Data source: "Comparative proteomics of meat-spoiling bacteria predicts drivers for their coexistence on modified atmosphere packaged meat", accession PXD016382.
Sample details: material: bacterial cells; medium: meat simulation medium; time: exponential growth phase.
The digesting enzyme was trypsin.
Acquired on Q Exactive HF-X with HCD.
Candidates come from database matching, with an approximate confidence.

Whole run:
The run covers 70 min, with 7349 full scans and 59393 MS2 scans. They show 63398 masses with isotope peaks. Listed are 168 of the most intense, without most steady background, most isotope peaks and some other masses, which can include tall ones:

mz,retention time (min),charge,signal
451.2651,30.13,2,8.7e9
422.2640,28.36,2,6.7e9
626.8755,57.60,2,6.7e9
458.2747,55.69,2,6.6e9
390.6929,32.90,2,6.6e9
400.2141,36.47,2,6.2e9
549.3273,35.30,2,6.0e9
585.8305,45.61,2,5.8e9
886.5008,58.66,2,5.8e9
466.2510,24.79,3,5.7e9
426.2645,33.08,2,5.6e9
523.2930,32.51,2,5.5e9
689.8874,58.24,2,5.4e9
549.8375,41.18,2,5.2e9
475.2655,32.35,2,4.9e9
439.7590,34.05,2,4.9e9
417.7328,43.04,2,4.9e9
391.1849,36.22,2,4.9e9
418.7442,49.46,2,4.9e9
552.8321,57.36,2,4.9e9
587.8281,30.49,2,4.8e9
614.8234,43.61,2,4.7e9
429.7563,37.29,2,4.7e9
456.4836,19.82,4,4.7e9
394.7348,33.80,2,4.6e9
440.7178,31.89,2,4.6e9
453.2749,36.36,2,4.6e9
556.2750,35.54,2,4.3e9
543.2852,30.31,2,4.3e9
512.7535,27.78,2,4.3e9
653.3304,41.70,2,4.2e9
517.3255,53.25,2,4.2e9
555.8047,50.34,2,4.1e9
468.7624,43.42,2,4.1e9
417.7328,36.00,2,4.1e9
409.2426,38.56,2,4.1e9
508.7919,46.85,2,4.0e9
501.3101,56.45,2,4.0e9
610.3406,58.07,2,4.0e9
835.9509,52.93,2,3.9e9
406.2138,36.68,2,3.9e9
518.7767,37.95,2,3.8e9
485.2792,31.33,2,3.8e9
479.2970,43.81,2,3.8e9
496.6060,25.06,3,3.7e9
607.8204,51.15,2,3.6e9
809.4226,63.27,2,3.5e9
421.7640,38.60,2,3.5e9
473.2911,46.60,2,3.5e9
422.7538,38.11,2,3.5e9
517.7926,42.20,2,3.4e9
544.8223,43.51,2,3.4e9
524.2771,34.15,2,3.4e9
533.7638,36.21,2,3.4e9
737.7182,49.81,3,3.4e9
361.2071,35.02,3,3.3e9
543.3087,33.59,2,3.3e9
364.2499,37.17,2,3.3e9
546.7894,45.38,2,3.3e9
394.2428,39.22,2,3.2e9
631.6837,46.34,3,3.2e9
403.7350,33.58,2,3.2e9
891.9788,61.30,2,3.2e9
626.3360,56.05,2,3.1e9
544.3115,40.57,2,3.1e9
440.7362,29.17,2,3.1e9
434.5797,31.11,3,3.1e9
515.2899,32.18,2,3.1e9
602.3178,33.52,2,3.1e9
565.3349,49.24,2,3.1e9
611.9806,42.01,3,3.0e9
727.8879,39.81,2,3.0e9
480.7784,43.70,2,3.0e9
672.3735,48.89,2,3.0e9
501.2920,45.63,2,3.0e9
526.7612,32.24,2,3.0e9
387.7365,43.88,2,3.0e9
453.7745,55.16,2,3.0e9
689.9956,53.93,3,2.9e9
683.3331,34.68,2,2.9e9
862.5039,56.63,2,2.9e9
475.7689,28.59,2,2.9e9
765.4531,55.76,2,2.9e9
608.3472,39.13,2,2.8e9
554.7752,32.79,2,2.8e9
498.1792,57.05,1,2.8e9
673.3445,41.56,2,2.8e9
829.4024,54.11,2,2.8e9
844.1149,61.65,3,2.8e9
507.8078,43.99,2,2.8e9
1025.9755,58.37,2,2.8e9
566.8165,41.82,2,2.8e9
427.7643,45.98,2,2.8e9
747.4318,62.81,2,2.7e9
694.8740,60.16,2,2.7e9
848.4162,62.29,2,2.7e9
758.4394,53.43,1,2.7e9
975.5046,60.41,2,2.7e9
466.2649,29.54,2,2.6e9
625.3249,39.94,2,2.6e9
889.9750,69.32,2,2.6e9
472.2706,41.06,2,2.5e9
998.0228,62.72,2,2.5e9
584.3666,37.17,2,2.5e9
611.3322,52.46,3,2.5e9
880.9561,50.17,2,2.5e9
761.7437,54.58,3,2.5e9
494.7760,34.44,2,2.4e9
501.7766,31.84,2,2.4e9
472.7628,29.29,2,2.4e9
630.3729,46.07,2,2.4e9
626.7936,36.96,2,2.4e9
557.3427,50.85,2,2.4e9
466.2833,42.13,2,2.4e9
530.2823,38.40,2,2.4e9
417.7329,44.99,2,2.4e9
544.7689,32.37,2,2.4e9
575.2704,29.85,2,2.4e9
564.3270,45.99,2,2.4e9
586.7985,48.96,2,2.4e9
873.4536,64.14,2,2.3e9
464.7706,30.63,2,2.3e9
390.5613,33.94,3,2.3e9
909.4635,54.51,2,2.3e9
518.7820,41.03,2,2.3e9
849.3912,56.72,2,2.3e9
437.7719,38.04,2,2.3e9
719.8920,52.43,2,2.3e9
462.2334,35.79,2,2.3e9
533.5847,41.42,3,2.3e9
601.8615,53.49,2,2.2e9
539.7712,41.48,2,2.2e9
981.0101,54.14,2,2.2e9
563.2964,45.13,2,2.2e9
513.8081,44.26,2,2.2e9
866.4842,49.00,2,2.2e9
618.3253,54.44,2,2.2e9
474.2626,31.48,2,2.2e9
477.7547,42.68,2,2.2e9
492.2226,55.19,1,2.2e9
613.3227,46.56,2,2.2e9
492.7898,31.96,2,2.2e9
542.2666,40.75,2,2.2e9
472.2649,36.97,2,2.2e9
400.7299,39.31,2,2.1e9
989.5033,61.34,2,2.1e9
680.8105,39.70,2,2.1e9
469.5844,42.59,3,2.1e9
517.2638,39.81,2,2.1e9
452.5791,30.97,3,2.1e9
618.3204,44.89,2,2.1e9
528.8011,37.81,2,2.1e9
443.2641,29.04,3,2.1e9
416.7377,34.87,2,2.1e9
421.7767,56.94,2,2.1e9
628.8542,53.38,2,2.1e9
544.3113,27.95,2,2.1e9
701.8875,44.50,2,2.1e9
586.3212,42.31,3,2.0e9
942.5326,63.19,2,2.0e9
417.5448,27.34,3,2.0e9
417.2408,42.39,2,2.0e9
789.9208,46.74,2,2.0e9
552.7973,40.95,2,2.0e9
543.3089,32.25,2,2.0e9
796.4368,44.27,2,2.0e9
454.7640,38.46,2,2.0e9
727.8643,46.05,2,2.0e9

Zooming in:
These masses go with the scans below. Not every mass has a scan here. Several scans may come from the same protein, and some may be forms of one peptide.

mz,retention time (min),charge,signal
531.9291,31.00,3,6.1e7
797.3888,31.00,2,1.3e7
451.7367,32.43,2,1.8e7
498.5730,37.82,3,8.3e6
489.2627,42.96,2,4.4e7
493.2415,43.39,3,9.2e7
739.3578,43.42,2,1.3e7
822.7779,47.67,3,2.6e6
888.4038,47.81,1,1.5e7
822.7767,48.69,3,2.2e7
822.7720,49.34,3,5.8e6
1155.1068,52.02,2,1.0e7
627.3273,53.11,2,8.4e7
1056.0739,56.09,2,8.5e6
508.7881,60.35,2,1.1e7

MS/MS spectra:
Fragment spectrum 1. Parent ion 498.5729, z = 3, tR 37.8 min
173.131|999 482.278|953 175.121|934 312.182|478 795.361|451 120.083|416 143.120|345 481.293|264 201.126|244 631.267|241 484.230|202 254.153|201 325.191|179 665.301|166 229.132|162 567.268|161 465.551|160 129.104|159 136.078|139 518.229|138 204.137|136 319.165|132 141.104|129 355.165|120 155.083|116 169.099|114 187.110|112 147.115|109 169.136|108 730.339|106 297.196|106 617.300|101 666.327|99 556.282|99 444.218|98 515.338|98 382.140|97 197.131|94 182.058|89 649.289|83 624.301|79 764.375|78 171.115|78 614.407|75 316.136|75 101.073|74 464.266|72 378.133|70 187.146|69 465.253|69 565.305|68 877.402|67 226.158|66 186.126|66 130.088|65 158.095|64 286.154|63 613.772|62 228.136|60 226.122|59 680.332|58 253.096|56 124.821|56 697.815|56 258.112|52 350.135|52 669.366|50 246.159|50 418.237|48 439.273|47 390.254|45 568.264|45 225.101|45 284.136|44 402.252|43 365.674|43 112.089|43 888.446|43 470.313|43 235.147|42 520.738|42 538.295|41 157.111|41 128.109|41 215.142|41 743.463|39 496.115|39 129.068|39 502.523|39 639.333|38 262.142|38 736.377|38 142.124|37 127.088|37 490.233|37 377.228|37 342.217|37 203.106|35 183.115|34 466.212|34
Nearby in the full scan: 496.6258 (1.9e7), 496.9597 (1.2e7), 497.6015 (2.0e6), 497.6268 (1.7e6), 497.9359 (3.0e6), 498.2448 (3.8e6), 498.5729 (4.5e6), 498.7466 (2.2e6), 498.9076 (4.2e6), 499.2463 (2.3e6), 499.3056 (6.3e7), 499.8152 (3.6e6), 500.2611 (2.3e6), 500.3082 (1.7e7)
Possible identities:
#1 VPAGEYFVM(ox)GDHR (very strong, 99%)
Source protein: Signal peptidase I (lepB, A0A9Q3XWA8)
Annotation: imm R-17 112.089 | imm F 120.083 | imm Y 136.078 | y1-18 157.111 | y1-17 158.095 | a2 169.136 | y1 175.121 | b2 197.131 | internal-PAG 226.122 | internal-AGE 258.112 | y5-64^2+ 284.136 | a4 297.196 | y2 312.182 | y5^2+ 316.136 | b4 325.191 | internal-GEY 350.135 | internal-PAGE 355.165 | y6^2+ 365.674 | y12^3+ 465.551 | y4-18 466.212 | y4 484.230 | internal-PAGEY 518.229 | y8^2+ 520.738 | y5-64 567.268 | y10^2+ 613.772 | b6 617.300 | y5 631.267 | y11^2+ 649.289 | internal-PAGEYF 665.301 | y12^2+ 697.815 | y6 730.339 | a7 736.377 | b7 764.375 | y7 877.402

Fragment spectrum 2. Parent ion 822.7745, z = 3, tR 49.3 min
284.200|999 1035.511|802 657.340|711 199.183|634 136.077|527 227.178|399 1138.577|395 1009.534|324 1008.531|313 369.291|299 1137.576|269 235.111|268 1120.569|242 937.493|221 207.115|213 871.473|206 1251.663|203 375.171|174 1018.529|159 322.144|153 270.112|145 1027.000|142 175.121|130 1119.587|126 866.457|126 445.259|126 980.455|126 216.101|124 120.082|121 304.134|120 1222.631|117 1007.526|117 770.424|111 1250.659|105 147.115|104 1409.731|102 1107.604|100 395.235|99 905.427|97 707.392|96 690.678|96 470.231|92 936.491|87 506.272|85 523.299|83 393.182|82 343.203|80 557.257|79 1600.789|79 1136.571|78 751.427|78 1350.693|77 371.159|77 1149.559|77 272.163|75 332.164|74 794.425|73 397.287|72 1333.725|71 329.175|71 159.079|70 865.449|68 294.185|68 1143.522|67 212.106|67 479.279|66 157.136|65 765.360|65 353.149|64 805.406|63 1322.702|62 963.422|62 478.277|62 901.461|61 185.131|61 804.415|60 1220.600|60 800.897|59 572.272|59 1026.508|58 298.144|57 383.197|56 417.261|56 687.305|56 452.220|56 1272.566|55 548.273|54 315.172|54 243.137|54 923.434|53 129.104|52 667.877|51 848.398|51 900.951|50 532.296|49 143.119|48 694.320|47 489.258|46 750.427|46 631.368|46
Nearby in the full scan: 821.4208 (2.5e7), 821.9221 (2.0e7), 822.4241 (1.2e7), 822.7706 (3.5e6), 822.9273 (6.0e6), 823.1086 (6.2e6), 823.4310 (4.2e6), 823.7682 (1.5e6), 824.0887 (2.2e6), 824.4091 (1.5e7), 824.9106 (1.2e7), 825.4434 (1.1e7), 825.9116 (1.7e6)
Possible identities:
#1 IIGLPGDTVSYQNSNLYVN(deam)NKR (strong, 85%)
Source protein: Signal peptidase I (lepB, A0A9Q3XWA8)
Annotation: imm Y 136.077 | y1 175.121 | a2 199.183 | b2 227.178 | internal-PGD 270.112 | b3 284.200 | internal-SNL 315.172 | a4 369.291 | internal-PGDT 371.159 | internal-LPGD 383.197 | b4 397.287 | y3 417.261 | internal-PGDTV 470.231 | y6 794.425 | y13^2+ 800.897 | y15^2+ 900.951 | y18-18^2+ 1026.508 | y18-17^2+ 1027.000 | y18^2+ 1035.511 | y20^2+ 1120.569 | y10 1222.631 | y11 1350.693 | y13 1600.789

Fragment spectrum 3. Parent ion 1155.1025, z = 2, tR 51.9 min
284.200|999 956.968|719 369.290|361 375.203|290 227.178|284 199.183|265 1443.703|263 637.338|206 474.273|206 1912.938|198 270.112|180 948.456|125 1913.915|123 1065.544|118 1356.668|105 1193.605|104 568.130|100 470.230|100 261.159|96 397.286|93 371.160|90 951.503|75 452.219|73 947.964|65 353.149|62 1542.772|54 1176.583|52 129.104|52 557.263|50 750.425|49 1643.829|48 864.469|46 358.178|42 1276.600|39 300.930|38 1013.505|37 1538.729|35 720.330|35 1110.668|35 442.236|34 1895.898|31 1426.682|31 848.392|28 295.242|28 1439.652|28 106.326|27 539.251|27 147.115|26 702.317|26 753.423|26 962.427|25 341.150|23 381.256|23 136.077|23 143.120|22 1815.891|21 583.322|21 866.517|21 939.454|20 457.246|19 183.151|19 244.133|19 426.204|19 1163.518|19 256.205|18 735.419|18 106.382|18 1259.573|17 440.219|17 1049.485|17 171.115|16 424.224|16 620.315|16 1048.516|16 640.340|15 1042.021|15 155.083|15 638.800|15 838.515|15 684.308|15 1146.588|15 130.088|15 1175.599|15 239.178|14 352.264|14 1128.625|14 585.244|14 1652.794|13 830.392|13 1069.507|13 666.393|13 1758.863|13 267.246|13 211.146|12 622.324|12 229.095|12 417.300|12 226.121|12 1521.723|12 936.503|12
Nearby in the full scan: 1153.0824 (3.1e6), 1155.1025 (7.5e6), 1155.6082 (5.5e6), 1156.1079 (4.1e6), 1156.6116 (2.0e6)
Compared with scan 2, the neutral mass is about 157.11 Da lighter. Shared peaks include scan 2's b2, b3 and b4. Shifted by that mass, divided by the ion's charge: scan 2's y10 to 1065.544 (y9 here), y11 to 1193.605 (y10 here), y13 to 1443.703 (y12 here), y18^2+ to 956.968 (y17^2+ here), y20^2+ to 1042.021 (y19^2+ here).
Possible identities:
#1 IIGLPGDTVSYQNSNLYVNNK (very strong, 99%)
Source protein: Signal peptidase I (lepB, A0A9Q3XWA8)
Annotation: y1-18 129.104 | y1-17 130.088 | imm Y 136.077 | internal-IG-28 143.120 | y1 147.115 | internal-PG 155.083 | internal-IG 171.115 | internal-LP-28 183.151 | a2 199.183 | internal-LP 211.146 | b2 227.178 | internal-NN 229.095 | y2-17 244.133 | a3 256.205 | y2 261.159 | internal-PGD 270.112 | b3 284.200 | y3-17 358.178 | a4 369.290 | internal-PGDT 371.160 | y3 375.203 | internal-IGLP 381.256 | b4 397.286 | y4-17 457.246 | internal-PGDTV 470.230 | y4 474.273 | internal-PGDTVS 557.263 | y5-17 620.315 | y5 637.338 | b7 666.393 | y6 750.425 | a9 838.515 | y7 864.469 | b9 866.517 | y17-18^2+ 947.964 | y17-17^2+ 948.456 | y8 951.503 | y17^2+ 956.968 | y18^2+ 1013.505 | y19^2+ 1042.021 | y9-17 1048.516 | y9 1065.544 | precursor-17^2+ 1146.588 | y10-18 1175.599 | y10-17 1176.583 | y10 1193.605 | y11 1356.668 | y12-17 1426.682 | y12 1443.703 | y13 1542.772 | y14 1643.829 | y15 1758.863 | y17-17 1895.898 | y17 1912.938

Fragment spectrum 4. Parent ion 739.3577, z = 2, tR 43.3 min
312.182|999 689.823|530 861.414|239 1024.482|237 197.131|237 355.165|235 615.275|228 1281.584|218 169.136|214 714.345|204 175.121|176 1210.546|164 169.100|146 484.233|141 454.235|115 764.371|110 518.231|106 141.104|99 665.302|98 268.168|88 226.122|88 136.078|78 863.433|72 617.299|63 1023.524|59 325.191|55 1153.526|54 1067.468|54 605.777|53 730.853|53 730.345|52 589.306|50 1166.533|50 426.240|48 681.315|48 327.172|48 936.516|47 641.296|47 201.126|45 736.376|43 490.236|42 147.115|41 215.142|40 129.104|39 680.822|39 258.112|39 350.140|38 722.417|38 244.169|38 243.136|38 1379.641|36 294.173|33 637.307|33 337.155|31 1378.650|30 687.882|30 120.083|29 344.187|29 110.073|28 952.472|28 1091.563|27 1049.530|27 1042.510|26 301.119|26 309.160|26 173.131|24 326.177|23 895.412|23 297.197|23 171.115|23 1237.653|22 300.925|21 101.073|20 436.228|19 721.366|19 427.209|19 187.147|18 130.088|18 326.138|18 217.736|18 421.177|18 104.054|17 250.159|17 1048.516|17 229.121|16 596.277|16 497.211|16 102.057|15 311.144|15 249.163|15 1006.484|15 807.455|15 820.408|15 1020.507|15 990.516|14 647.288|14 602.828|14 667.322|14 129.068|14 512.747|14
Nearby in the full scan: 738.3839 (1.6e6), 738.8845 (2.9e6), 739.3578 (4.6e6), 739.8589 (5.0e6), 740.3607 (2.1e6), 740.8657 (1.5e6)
Against scan 1, this peptide measures about 16.00 Da lighter. The peaks in common include that scan's b2, b4, b6, b7, y1, y2 and y4. Shifted by that mass, divided by the ion's charge: scan 1's y5 to 615.275, y6 to 714.345, y7 to 861.414, y8^2+ to 512.747, y10^2+ to 605.777.
Possible identities:
#1 VPAGEYFVMGDHR (very strong, 99%)
Source protein: Signal peptidase I (lepB, A0A9Q3XWA8)
Annotation: internal-AG-28 101.073 | imm E 102.057 | imm M 104.054 | imm H 110.073 | imm F 120.083 | internal-AG 129.068 | imm Y 136.078 | internal-PA-28 141.104 | internal-PA 169.100 | a2 169.136 | y1 175.121 | b2 197.131 | internal-PAG 226.122 | b3-18 250.159 | internal-AGE 258.112 | b3 268.168 | y2-18 294.173 | a4 297.197 | internal-YF 311.144 | y2 312.182 | b4 325.191 | internal-GEY 350.140 | internal-PAGE 355.165 | internal-AGEY 421.177 | a5 426.240 | y3 427.209 | b5-18 436.228 | b5 454.235 | y4 484.233 | internal-GEYF 497.211 | y8^2+ 512.747 | internal-PAGEY 518.231 | a6 589.306 | y10^2+ 605.777 | y5 615.275 | b6 617.299 | y11^2+ 641.296 | internal-PAGEYF 665.302 | y12-18^2+ 680.822 | y12-17^2+ 681.315 | y12^2+ 689.823 | y6 714.345 | a7 736.376 | b7 764.371 | y7 861.414 | b8 863.433 | y8 1024.482 | y9 1153.526 | b11 1166.533 | y10 1210.546 | y11 1281.584 | y12 1378.650

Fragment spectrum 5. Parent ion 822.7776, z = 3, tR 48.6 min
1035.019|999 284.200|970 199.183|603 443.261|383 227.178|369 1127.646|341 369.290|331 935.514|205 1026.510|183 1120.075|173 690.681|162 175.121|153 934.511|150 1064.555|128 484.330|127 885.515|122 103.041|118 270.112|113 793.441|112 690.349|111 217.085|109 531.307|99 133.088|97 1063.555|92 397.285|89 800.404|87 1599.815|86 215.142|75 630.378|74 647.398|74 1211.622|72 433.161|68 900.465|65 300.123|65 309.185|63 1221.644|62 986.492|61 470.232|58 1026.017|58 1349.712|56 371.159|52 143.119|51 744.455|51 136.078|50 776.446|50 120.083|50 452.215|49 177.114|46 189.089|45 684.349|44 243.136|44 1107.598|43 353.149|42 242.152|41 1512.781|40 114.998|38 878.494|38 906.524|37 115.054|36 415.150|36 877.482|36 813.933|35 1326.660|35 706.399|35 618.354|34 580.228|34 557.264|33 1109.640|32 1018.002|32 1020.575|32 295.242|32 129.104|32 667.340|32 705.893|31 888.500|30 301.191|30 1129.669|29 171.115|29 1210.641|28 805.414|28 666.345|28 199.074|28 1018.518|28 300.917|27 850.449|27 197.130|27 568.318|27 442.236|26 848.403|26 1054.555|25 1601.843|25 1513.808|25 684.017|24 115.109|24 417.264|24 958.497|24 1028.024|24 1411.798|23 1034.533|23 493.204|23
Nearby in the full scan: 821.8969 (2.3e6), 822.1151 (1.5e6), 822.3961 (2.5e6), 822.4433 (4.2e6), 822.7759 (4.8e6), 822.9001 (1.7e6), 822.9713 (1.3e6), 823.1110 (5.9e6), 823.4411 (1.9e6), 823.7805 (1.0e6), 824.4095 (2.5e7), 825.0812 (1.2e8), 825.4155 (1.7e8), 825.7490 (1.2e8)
Possible identities:
#1 IIGLPGDTVSYQNSNLYVNNKR isolated at M+1 (very strong, 99%)
Source protein: Signal peptidase I (lepB, A0A9Q3XWA8)
Annotation: imm Y 136.078 | internal-IG-28 143.119 | internal-IG 171.115 | y1 175.121 | internal-DT-28 189.089 | internal-DT-18 199.074 | a2 199.183 | internal-DT 217.085 | b2 227.178 | internal-PGD 270.112 | b3 284.200 | a4 369.290 | internal-PGDT 371.159 | b4 397.285 | y3 417.264 | internal-PGDTV 470.232 | y4 531.307 | internal-PGDTVS 557.264 | y5 630.378 | y11-18^2+ 666.345 | y6 793.441 | y13^2+ 800.404 | y15^2+ 900.465 | y7 906.524 | y17^2+ 986.492 | y8 1020.575 | y18-18^2+ 1026.017 | y18-17^2+ 1026.510 | y18^2+ 1035.019 | y9 1107.598 | y20^2+ 1120.075 | y10 1221.644 | y11 1349.712 | y12 1512.781 | y13 1599.815

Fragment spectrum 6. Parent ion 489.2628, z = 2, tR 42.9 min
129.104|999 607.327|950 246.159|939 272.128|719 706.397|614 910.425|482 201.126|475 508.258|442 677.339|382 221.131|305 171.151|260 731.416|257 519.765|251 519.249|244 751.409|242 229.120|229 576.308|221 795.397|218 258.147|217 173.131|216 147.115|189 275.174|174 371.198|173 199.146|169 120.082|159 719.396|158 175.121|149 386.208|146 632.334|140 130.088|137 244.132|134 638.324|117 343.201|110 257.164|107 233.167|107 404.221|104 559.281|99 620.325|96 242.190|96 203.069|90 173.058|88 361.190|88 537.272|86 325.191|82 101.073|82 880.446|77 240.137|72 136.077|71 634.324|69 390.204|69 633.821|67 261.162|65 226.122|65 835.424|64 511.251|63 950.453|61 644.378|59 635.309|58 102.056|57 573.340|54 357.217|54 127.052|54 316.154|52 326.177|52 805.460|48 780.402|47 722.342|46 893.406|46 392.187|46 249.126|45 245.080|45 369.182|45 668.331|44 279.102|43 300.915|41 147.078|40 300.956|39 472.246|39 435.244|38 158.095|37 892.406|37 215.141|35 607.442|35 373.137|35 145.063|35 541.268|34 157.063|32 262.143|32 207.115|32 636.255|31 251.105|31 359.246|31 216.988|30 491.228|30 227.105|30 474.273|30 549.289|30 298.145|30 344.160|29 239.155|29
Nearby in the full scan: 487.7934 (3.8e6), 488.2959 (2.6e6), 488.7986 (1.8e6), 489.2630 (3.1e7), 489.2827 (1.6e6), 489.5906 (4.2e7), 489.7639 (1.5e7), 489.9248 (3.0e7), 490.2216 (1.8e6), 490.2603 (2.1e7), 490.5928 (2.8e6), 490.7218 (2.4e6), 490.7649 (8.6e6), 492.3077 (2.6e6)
Possible identities:
#1 GDVVVFDAR (very strong, 99%)
Source protein: Signal peptidase I (lepB, A0A9Q3XWA8)
Annotation: imm F 120.082 | a2 145.063 | y1-17 158.095 | b2 173.058 | y1 175.121 | a3 244.132 | y2 246.159 | b3 272.128 | a4 343.201 | y3-17 344.160 | y3 361.190 | b4 371.198 | y4-17 491.228 | y4 508.258 | y5 607.327 | y6 706.397 | y7 805.460
Probable co-eluting peptide: ISDIKDYLDEQK, charge 3, m/z 489.59; its peaks: y1 147.115 | b2 201.126 | y2 275.174 | b3 316.154 | y3 404.221 | y4 519.249 | y5 632.334 | y6 795.397 | y7 910.425

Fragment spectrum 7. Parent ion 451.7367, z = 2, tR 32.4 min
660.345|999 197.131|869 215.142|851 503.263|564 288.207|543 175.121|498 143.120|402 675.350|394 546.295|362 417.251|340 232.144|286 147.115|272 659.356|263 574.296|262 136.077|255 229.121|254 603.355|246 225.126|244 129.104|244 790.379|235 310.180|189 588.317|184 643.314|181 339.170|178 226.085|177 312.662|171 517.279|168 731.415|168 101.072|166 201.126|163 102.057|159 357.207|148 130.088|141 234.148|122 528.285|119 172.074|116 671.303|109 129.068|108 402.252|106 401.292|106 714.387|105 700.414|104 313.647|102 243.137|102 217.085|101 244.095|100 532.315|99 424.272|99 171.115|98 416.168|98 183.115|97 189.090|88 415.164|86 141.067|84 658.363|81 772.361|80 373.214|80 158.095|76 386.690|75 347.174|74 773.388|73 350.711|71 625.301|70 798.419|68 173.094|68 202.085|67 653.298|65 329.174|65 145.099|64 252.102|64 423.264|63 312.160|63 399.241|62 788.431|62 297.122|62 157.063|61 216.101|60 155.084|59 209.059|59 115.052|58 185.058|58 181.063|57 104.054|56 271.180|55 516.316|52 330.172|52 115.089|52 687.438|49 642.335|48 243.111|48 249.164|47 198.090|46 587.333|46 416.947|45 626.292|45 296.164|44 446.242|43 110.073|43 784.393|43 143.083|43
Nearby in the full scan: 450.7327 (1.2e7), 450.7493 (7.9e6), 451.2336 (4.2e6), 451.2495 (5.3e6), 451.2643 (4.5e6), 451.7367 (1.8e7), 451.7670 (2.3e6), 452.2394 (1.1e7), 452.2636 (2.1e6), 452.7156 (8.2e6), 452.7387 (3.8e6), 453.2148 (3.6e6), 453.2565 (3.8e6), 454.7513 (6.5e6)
Possible identities:
#1 ELNEELR (strong, 90%)
Source protein: NUDIX hydrolase (KIJ12_02230, A0A9Q3SW95)
Annotation: a1 102.057 | y1-17 158.095 | y1 175.121 | a2 215.142 | b2-18 225.126 | b2 243.137 | y2-17 271.180 | y2 288.207 | b3-18 339.170 | y3-18 399.241 | y3 417.251 | y4-18 528.285 | y4 546.295 | y5-18 642.335 | y5-17 643.314 | y5 660.345

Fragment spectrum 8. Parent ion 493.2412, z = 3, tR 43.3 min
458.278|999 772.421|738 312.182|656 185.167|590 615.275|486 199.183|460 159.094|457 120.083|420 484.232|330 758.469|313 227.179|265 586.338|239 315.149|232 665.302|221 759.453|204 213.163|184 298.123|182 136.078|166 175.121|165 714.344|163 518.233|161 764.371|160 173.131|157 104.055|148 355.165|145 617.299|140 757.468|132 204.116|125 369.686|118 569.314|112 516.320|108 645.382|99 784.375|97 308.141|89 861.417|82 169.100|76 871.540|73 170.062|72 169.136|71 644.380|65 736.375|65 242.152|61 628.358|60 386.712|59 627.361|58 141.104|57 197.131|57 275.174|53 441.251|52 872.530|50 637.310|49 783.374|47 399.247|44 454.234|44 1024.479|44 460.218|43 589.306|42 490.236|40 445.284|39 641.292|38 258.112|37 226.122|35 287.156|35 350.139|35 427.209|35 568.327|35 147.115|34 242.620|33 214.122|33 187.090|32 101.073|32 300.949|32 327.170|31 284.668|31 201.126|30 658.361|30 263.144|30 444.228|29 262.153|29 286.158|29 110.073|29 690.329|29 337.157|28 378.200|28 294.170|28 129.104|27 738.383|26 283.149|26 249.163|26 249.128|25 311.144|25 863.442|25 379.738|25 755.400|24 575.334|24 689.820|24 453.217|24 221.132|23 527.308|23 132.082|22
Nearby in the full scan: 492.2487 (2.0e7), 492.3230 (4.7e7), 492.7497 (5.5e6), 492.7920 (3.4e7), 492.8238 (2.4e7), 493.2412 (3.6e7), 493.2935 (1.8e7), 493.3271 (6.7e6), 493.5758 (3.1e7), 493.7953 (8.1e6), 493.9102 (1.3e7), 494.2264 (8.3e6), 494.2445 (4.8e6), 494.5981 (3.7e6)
Same neutral mass as scan 4, in a different charge state and at about the same time. The peaks in common include that scan's y3, y4, y5, y6, y7, y8, y11^2+ and y12^2+.
Possible identities:
#1 VPAGEYFVMGDHR (very strong, 99%)
Source protein: Signal peptidase I (lepB, A0A9Q3XWA8)
Annotation: imm M 104.055 | imm H 110.073 | imm F 120.083 | imm Y 136.078 | a2 169.136 | y1 175.121 | b2 197.131 | internal-PAG 226.122 | y4^2+ 242.620 | internal-AGE 258.112 | y2-18 294.170 | y5^2+ 308.141 | y2 312.182 | internal-GEY 350.139 | internal-PAGE 355.165 | y3 427.209 | b5 454.234 | y12^3+ 460.218 | y4 484.232 | internal-PAGEY 518.233 | a6 589.306 | y5 615.275 | b6 617.299 | y11^2+ 641.292 | internal-PAGEYF 665.302 | y12^2+ 689.820 | y6 714.344 | a7 736.375 | b7 764.371 | y7 861.417 | b8 863.442 | y8 1024.479

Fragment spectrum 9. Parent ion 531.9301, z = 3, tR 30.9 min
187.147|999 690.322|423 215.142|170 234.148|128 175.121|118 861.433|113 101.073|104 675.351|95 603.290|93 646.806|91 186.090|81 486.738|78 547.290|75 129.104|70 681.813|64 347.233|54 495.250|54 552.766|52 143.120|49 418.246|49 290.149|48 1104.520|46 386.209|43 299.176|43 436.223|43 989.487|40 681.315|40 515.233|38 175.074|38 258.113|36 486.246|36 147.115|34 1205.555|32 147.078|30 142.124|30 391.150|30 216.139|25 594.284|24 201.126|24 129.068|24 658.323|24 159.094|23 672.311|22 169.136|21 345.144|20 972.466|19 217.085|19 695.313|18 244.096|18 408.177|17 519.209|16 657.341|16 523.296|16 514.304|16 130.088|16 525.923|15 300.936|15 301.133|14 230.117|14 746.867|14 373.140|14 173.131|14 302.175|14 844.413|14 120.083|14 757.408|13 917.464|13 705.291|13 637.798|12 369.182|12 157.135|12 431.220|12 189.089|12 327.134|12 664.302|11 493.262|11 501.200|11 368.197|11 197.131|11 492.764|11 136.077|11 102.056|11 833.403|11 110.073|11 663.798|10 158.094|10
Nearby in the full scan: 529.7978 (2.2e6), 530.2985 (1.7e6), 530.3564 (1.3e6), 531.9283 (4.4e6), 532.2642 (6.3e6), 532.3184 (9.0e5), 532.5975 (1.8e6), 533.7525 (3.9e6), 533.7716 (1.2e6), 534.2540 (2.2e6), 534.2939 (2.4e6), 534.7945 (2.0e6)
Possible identities:
#1 TLSSTDQWQEKDR (very strong, 99%)
Source protein: Signal peptidase I (lepB, A0A9Q3XWA8)
Annotation: imm Q 101.073 | imm E 102.056 | internal-SS-28 147.078 | y1-17 158.094 | imm W 159.094 | internal-LS-28 173.131 | internal-SS 175.074 | y1 175.121 | a2 187.147 | internal-ST 189.089 | b2-18 197.131 | internal-LS 201.126 | b2 215.142 | internal-TD 217.085 | internal-QE-28 230.117 | internal-DQ 244.096 | internal-QE 258.113 | y2 290.149 | b3 302.175 | internal-TDQ-18 327.134 | internal-TDQ 345.144 | internal-QEK-18 368.197 | internal-QEK 386.209 | internal-SSTD 391.150 | y3 418.246 | y6^2+ 431.220 | y7-18^2+ 486.246 | y7-17^2+ 486.738 | y7^2+ 495.250 | precursor-18^3+ 525.923 | y4 547.290 | y8^2+ 552.766 | y9-18^2+ 594.284 | y9^2+ 603.290 | y10-18^2+ 637.798 | y10^2+ 646.806 | y5-18 657.341 | y5-17 658.323 | y5 675.351 | y11-18^2+ 681.315 | y11-17^2+ 681.813 | y11^2+ 690.322 | y12^2+ 746.867 | y6-17 844.413 | y6 861.433 | y7-17 972.466 | y7 989.487 | y8 1104.520

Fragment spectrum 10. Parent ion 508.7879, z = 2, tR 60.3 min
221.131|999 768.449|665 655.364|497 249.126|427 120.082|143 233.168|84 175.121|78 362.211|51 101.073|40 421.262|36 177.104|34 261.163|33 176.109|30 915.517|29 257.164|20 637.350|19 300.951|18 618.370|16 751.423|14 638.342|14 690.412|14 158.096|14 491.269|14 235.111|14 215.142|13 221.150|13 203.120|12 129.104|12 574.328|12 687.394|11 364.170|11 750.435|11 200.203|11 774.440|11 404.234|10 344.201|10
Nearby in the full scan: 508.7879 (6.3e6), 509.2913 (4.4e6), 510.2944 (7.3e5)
Possible identities:
#1 TFLFSFVR (very strong, 99%)
Source protein: Signal peptidase I (lepB, A0A9Q3XWA8)
Annotation: imm F 120.082 | y1-17 158.096 | y1 175.121 | a2 221.131 | internal-FL-28 233.168 | internal-FS 235.111 | b2 249.126 | y2-17 257.164 | internal-FL 261.163 | b3-18 344.201 | b3 362.211 | y3-17 404.234 | y3 421.262 | b4-18 491.269 | y5-18 637.350 | y5-17 638.342 | y5 655.364 | y6-18 750.435 | y6-17 751.423 | y6 768.449 | y7 915.517

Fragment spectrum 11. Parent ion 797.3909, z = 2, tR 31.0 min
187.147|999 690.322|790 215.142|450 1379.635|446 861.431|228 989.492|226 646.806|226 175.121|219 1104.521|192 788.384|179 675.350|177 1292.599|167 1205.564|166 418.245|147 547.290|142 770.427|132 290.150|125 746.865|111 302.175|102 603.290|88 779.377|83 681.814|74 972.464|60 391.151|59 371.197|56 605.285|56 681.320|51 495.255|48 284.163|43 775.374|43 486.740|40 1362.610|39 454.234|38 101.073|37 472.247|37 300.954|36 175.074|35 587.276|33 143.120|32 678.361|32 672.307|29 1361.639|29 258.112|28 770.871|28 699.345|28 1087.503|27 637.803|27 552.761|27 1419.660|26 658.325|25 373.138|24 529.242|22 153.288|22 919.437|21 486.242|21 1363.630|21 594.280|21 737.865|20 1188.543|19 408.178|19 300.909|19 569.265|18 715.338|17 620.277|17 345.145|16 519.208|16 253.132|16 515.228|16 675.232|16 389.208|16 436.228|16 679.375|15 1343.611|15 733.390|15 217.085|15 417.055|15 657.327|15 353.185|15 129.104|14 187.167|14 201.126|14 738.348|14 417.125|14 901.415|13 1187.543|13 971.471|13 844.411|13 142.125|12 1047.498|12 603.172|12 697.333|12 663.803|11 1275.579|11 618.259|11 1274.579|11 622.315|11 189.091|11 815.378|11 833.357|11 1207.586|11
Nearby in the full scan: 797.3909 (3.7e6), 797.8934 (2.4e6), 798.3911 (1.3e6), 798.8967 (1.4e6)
The same neutral mass as scan 9, at another charge and at about the same time. The peaks in common include that scan's y7, y7^2+, y8, y8^2+, y9^2+, y10^2+, y11^2+ and y12^2+.
Possible identities:
#1 TLSSTDQWQEKDR (very strong, 99%)
Source protein: Signal peptidase I (lepB, A0A9Q3XWA8)
Annotation: imm Q 101.073 | internal-SS 175.074 | y1 175.121 | a2 187.147 | internal-ST 189.091 | internal-LS 201.126 | b2 215.142 | internal-TD 217.085 | internal-QE 258.112 | b3-18 284.163 | y2 290.150 | b3 302.175 | internal-TDQ 345.145 | b4-18 371.197 | b4 389.208 | internal-SSTD 391.151 | y3 418.245 | b5-18 472.247 | y7-18^2+ 486.242 | y7-17^2+ 486.740 | y7^2+ 495.255 | y4 547.290 | y8^2+ 552.761 | b6-18 587.276 | y9-18^2+ 594.280 | y9^2+ 603.290 | b6 605.285 | y10-18^2+ 637.803 | y10^2+ 646.806 | y5-17 658.325 | y5 675.350 | y11-18^2+ 681.320 | y11-17^2+ 681.814 | y11^2+ 690.322 | b7-18 715.338 | y12-18^2+ 737.865 | y12-17^2+ 738.348 | y12^2+ 746.865 | precursor-18^2+ 788.384 | y6-17 844.411 | y6 861.431 | b8-18 901.415 | y7-17 972.464 | y7 989.492 | y8-17 1087.503 | y8 1104.521 | y9-17 1188.543 | y9 1205.564 | y10-17 1275.579 | y10 1292.599 | y11-17 1362.610 | y11 1379.635 | b12 1419.660

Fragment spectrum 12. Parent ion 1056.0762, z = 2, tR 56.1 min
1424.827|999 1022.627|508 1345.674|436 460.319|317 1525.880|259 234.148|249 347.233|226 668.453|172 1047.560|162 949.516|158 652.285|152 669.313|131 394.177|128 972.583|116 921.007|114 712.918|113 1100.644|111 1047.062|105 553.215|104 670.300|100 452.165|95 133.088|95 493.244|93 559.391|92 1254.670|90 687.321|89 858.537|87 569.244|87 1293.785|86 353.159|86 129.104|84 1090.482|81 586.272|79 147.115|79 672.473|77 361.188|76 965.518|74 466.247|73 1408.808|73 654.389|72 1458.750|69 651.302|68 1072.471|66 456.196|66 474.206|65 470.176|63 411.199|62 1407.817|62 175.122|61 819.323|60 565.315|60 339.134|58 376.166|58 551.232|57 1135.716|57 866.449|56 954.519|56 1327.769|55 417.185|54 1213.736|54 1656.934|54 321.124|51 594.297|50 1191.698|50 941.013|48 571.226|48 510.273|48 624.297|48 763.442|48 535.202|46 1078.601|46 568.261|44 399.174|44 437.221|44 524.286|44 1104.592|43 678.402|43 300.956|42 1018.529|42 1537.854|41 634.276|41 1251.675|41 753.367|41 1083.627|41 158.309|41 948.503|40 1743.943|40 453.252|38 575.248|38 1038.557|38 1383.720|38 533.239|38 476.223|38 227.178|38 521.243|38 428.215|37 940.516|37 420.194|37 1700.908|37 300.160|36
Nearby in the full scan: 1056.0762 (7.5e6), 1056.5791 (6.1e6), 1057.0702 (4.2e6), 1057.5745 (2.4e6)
Possible identities:
#1 VNGPSMTPNLQNGELVLLSK (very strong, 99%)
Source protein: Signal peptidase I (lepB, A0A9Q3XWA8)
Annotation: y1-18 129.104 | y1 147.115 | internal-LL 227.178 | y2 234.148 | internal-GEL 300.160 | y3 347.233 | internal-PSMT 417.185 | b5-18 437.221 | internal-PNLQ 453.252 | y4 460.319 | y5 559.391 | b6-18 568.261 | b6-17 569.244 | b6 586.272 | b7-18 669.313 | b7-17 670.300 | y6 672.473 | b7 687.321 | y13^2+ 712.918 | y14^2+ 763.442 | y8 858.537 | y17^2+ 921.007 | y18-18^2+ 940.516 | y18-18^2+ 13C 941.013 | y18^2+ 949.516 | y9 972.583 | precursor-18^2+ 1047.062 | precursor-17^2+ 1047.560 | y10-17 1083.627 | y10 1100.644 | y11 1213.736 | y12 1327.769 | y13 1424.827 | y14 1525.880 | y16 1743.943

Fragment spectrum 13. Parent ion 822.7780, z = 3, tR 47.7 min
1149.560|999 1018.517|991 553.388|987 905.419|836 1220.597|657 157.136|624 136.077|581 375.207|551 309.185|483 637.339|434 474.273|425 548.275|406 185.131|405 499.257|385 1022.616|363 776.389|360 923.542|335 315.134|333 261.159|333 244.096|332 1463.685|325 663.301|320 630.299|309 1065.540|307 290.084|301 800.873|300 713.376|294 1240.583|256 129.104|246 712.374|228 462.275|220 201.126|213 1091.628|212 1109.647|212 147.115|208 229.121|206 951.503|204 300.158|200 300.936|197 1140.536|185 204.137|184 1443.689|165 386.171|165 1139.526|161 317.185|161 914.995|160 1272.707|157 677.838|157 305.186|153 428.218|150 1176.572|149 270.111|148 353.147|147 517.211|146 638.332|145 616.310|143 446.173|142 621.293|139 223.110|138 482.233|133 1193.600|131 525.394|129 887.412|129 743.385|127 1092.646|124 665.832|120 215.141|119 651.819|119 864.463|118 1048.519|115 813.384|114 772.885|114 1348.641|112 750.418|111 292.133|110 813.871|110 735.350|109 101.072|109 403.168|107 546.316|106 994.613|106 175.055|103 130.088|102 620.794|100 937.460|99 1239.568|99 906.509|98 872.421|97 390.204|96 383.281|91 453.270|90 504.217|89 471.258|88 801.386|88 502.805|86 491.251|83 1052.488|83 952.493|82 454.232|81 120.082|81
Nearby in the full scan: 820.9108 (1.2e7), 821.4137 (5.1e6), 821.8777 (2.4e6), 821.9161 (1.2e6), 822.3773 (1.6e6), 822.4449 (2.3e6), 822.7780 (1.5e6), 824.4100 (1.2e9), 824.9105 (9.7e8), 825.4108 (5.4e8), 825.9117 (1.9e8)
Possible identities:
#1 RIIGLPGDTVSYQNSNLYVNNK isolated at M+1 (very strong, 99%)
Source protein: Signal peptidase I (lepB, A0A9Q3XWA8)
Annotation: imm Q 101.072 | y1-18 129.104 | y1-17 130.088 | imm Y 136.077 | y1 147.115 | y2 261.159 | internal-PGD 270.111 | y3 375.207 | b3 383.281 | b9-18^2+ 453.270 | b9^2+ 462.275 | y4 474.273 | b10-18^2+ 502.805 | a5 525.394 | b11-18^2+ 546.316 | b5 553.388 | y5 637.339 | y6 750.418 | y7 864.463 | b9-17 906.509 | b17^2+ 914.995 | b9 923.542 | y8 951.503 | a10 994.613 | b10 1022.616 | y9-17 1048.519 | y9 1065.540 | b11-18 1091.628 | b11 1109.647 | y10-17 1176.572 | y10 1193.600 | b12 1272.707 | y12 1443.689

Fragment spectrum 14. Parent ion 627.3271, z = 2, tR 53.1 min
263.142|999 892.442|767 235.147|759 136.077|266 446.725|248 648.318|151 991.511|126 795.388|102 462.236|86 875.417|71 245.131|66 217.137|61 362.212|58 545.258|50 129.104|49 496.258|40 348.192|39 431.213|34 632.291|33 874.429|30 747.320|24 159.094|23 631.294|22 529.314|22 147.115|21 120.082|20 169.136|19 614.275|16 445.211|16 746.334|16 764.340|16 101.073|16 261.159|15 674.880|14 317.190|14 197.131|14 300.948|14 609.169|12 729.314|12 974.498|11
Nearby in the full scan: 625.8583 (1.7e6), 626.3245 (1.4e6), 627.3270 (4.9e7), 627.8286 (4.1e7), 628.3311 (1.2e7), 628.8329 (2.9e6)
Possible identities:
#1 VYVPFWNSNK (very strong, 99%)
Source protein: Signal peptidase I (lepB, A0A9Q3XWA8)
Annotation: imm F 120.082 | y1-18 129.104 | imm Y 136.077 | y1 147.115 | imm W 159.094 | internal-VP-28 169.136 | internal-VP 197.131 | a2 235.147 | b2-18 245.131 | y2 261.159 | b2 263.142 | y3 348.192 | b3 362.212 | internal-PFW 431.213 | y4-17 445.211 | y7^2+ 446.725 | y4 462.236 | y8^2+ 496.258 | internal-PFWN 545.258 | y5-17 631.294 | internal-PFWNS 632.291 | y5 648.318 | internal-PFWNSN 746.334 | y6 795.388 | y7-18 874.429 | y7-17 875.417 | y7 892.442 | y8 991.511

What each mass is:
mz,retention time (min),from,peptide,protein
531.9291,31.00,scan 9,TLSSTDQWQEKDR,lepB
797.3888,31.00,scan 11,TLSSTDQWQEKDR,lepB
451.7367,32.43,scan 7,ELNEELR,NUDIX hydrolase (A0A9Q3SW95)
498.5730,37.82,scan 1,VPAGEYFVM(ox)GDHR,lepB
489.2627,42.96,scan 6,GDVVVFDAR,lepB
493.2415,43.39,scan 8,VPAGEYFVMGDHR,lepB
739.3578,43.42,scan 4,VPAGEYFVMGDHR,lepB
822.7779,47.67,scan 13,RIIGLPGDTVSYQNSNLYVNNK isolated at M+1,lepB
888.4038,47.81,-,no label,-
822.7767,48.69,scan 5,IIGLPGDTVSYQNSNLYVNNKR isolated at M+1,lepB
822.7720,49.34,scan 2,IIGLPGDTVSYQNSNLYVN(deam)NKR,lepB
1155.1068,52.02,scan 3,IIGLPGDTVSYQNSNLYVNNK,lepB
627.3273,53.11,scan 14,VYVPFWNSNK,lepB
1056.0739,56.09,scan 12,VNGPSMTPNLQNGELVLLSK,lepB
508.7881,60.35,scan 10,TFLFSFVR,lepB

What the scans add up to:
- Scans 1, 2, 3, 4, 5, 6, 8, 9, 10, 11, 12, 13 and 14: 9 peptides of Signal peptidase I (lepB, A0A9Q3XWA8). These scans cover residues 28-55, 62-70, 86-108, 135-147, 152-164 and 185-194 of its 210 residues.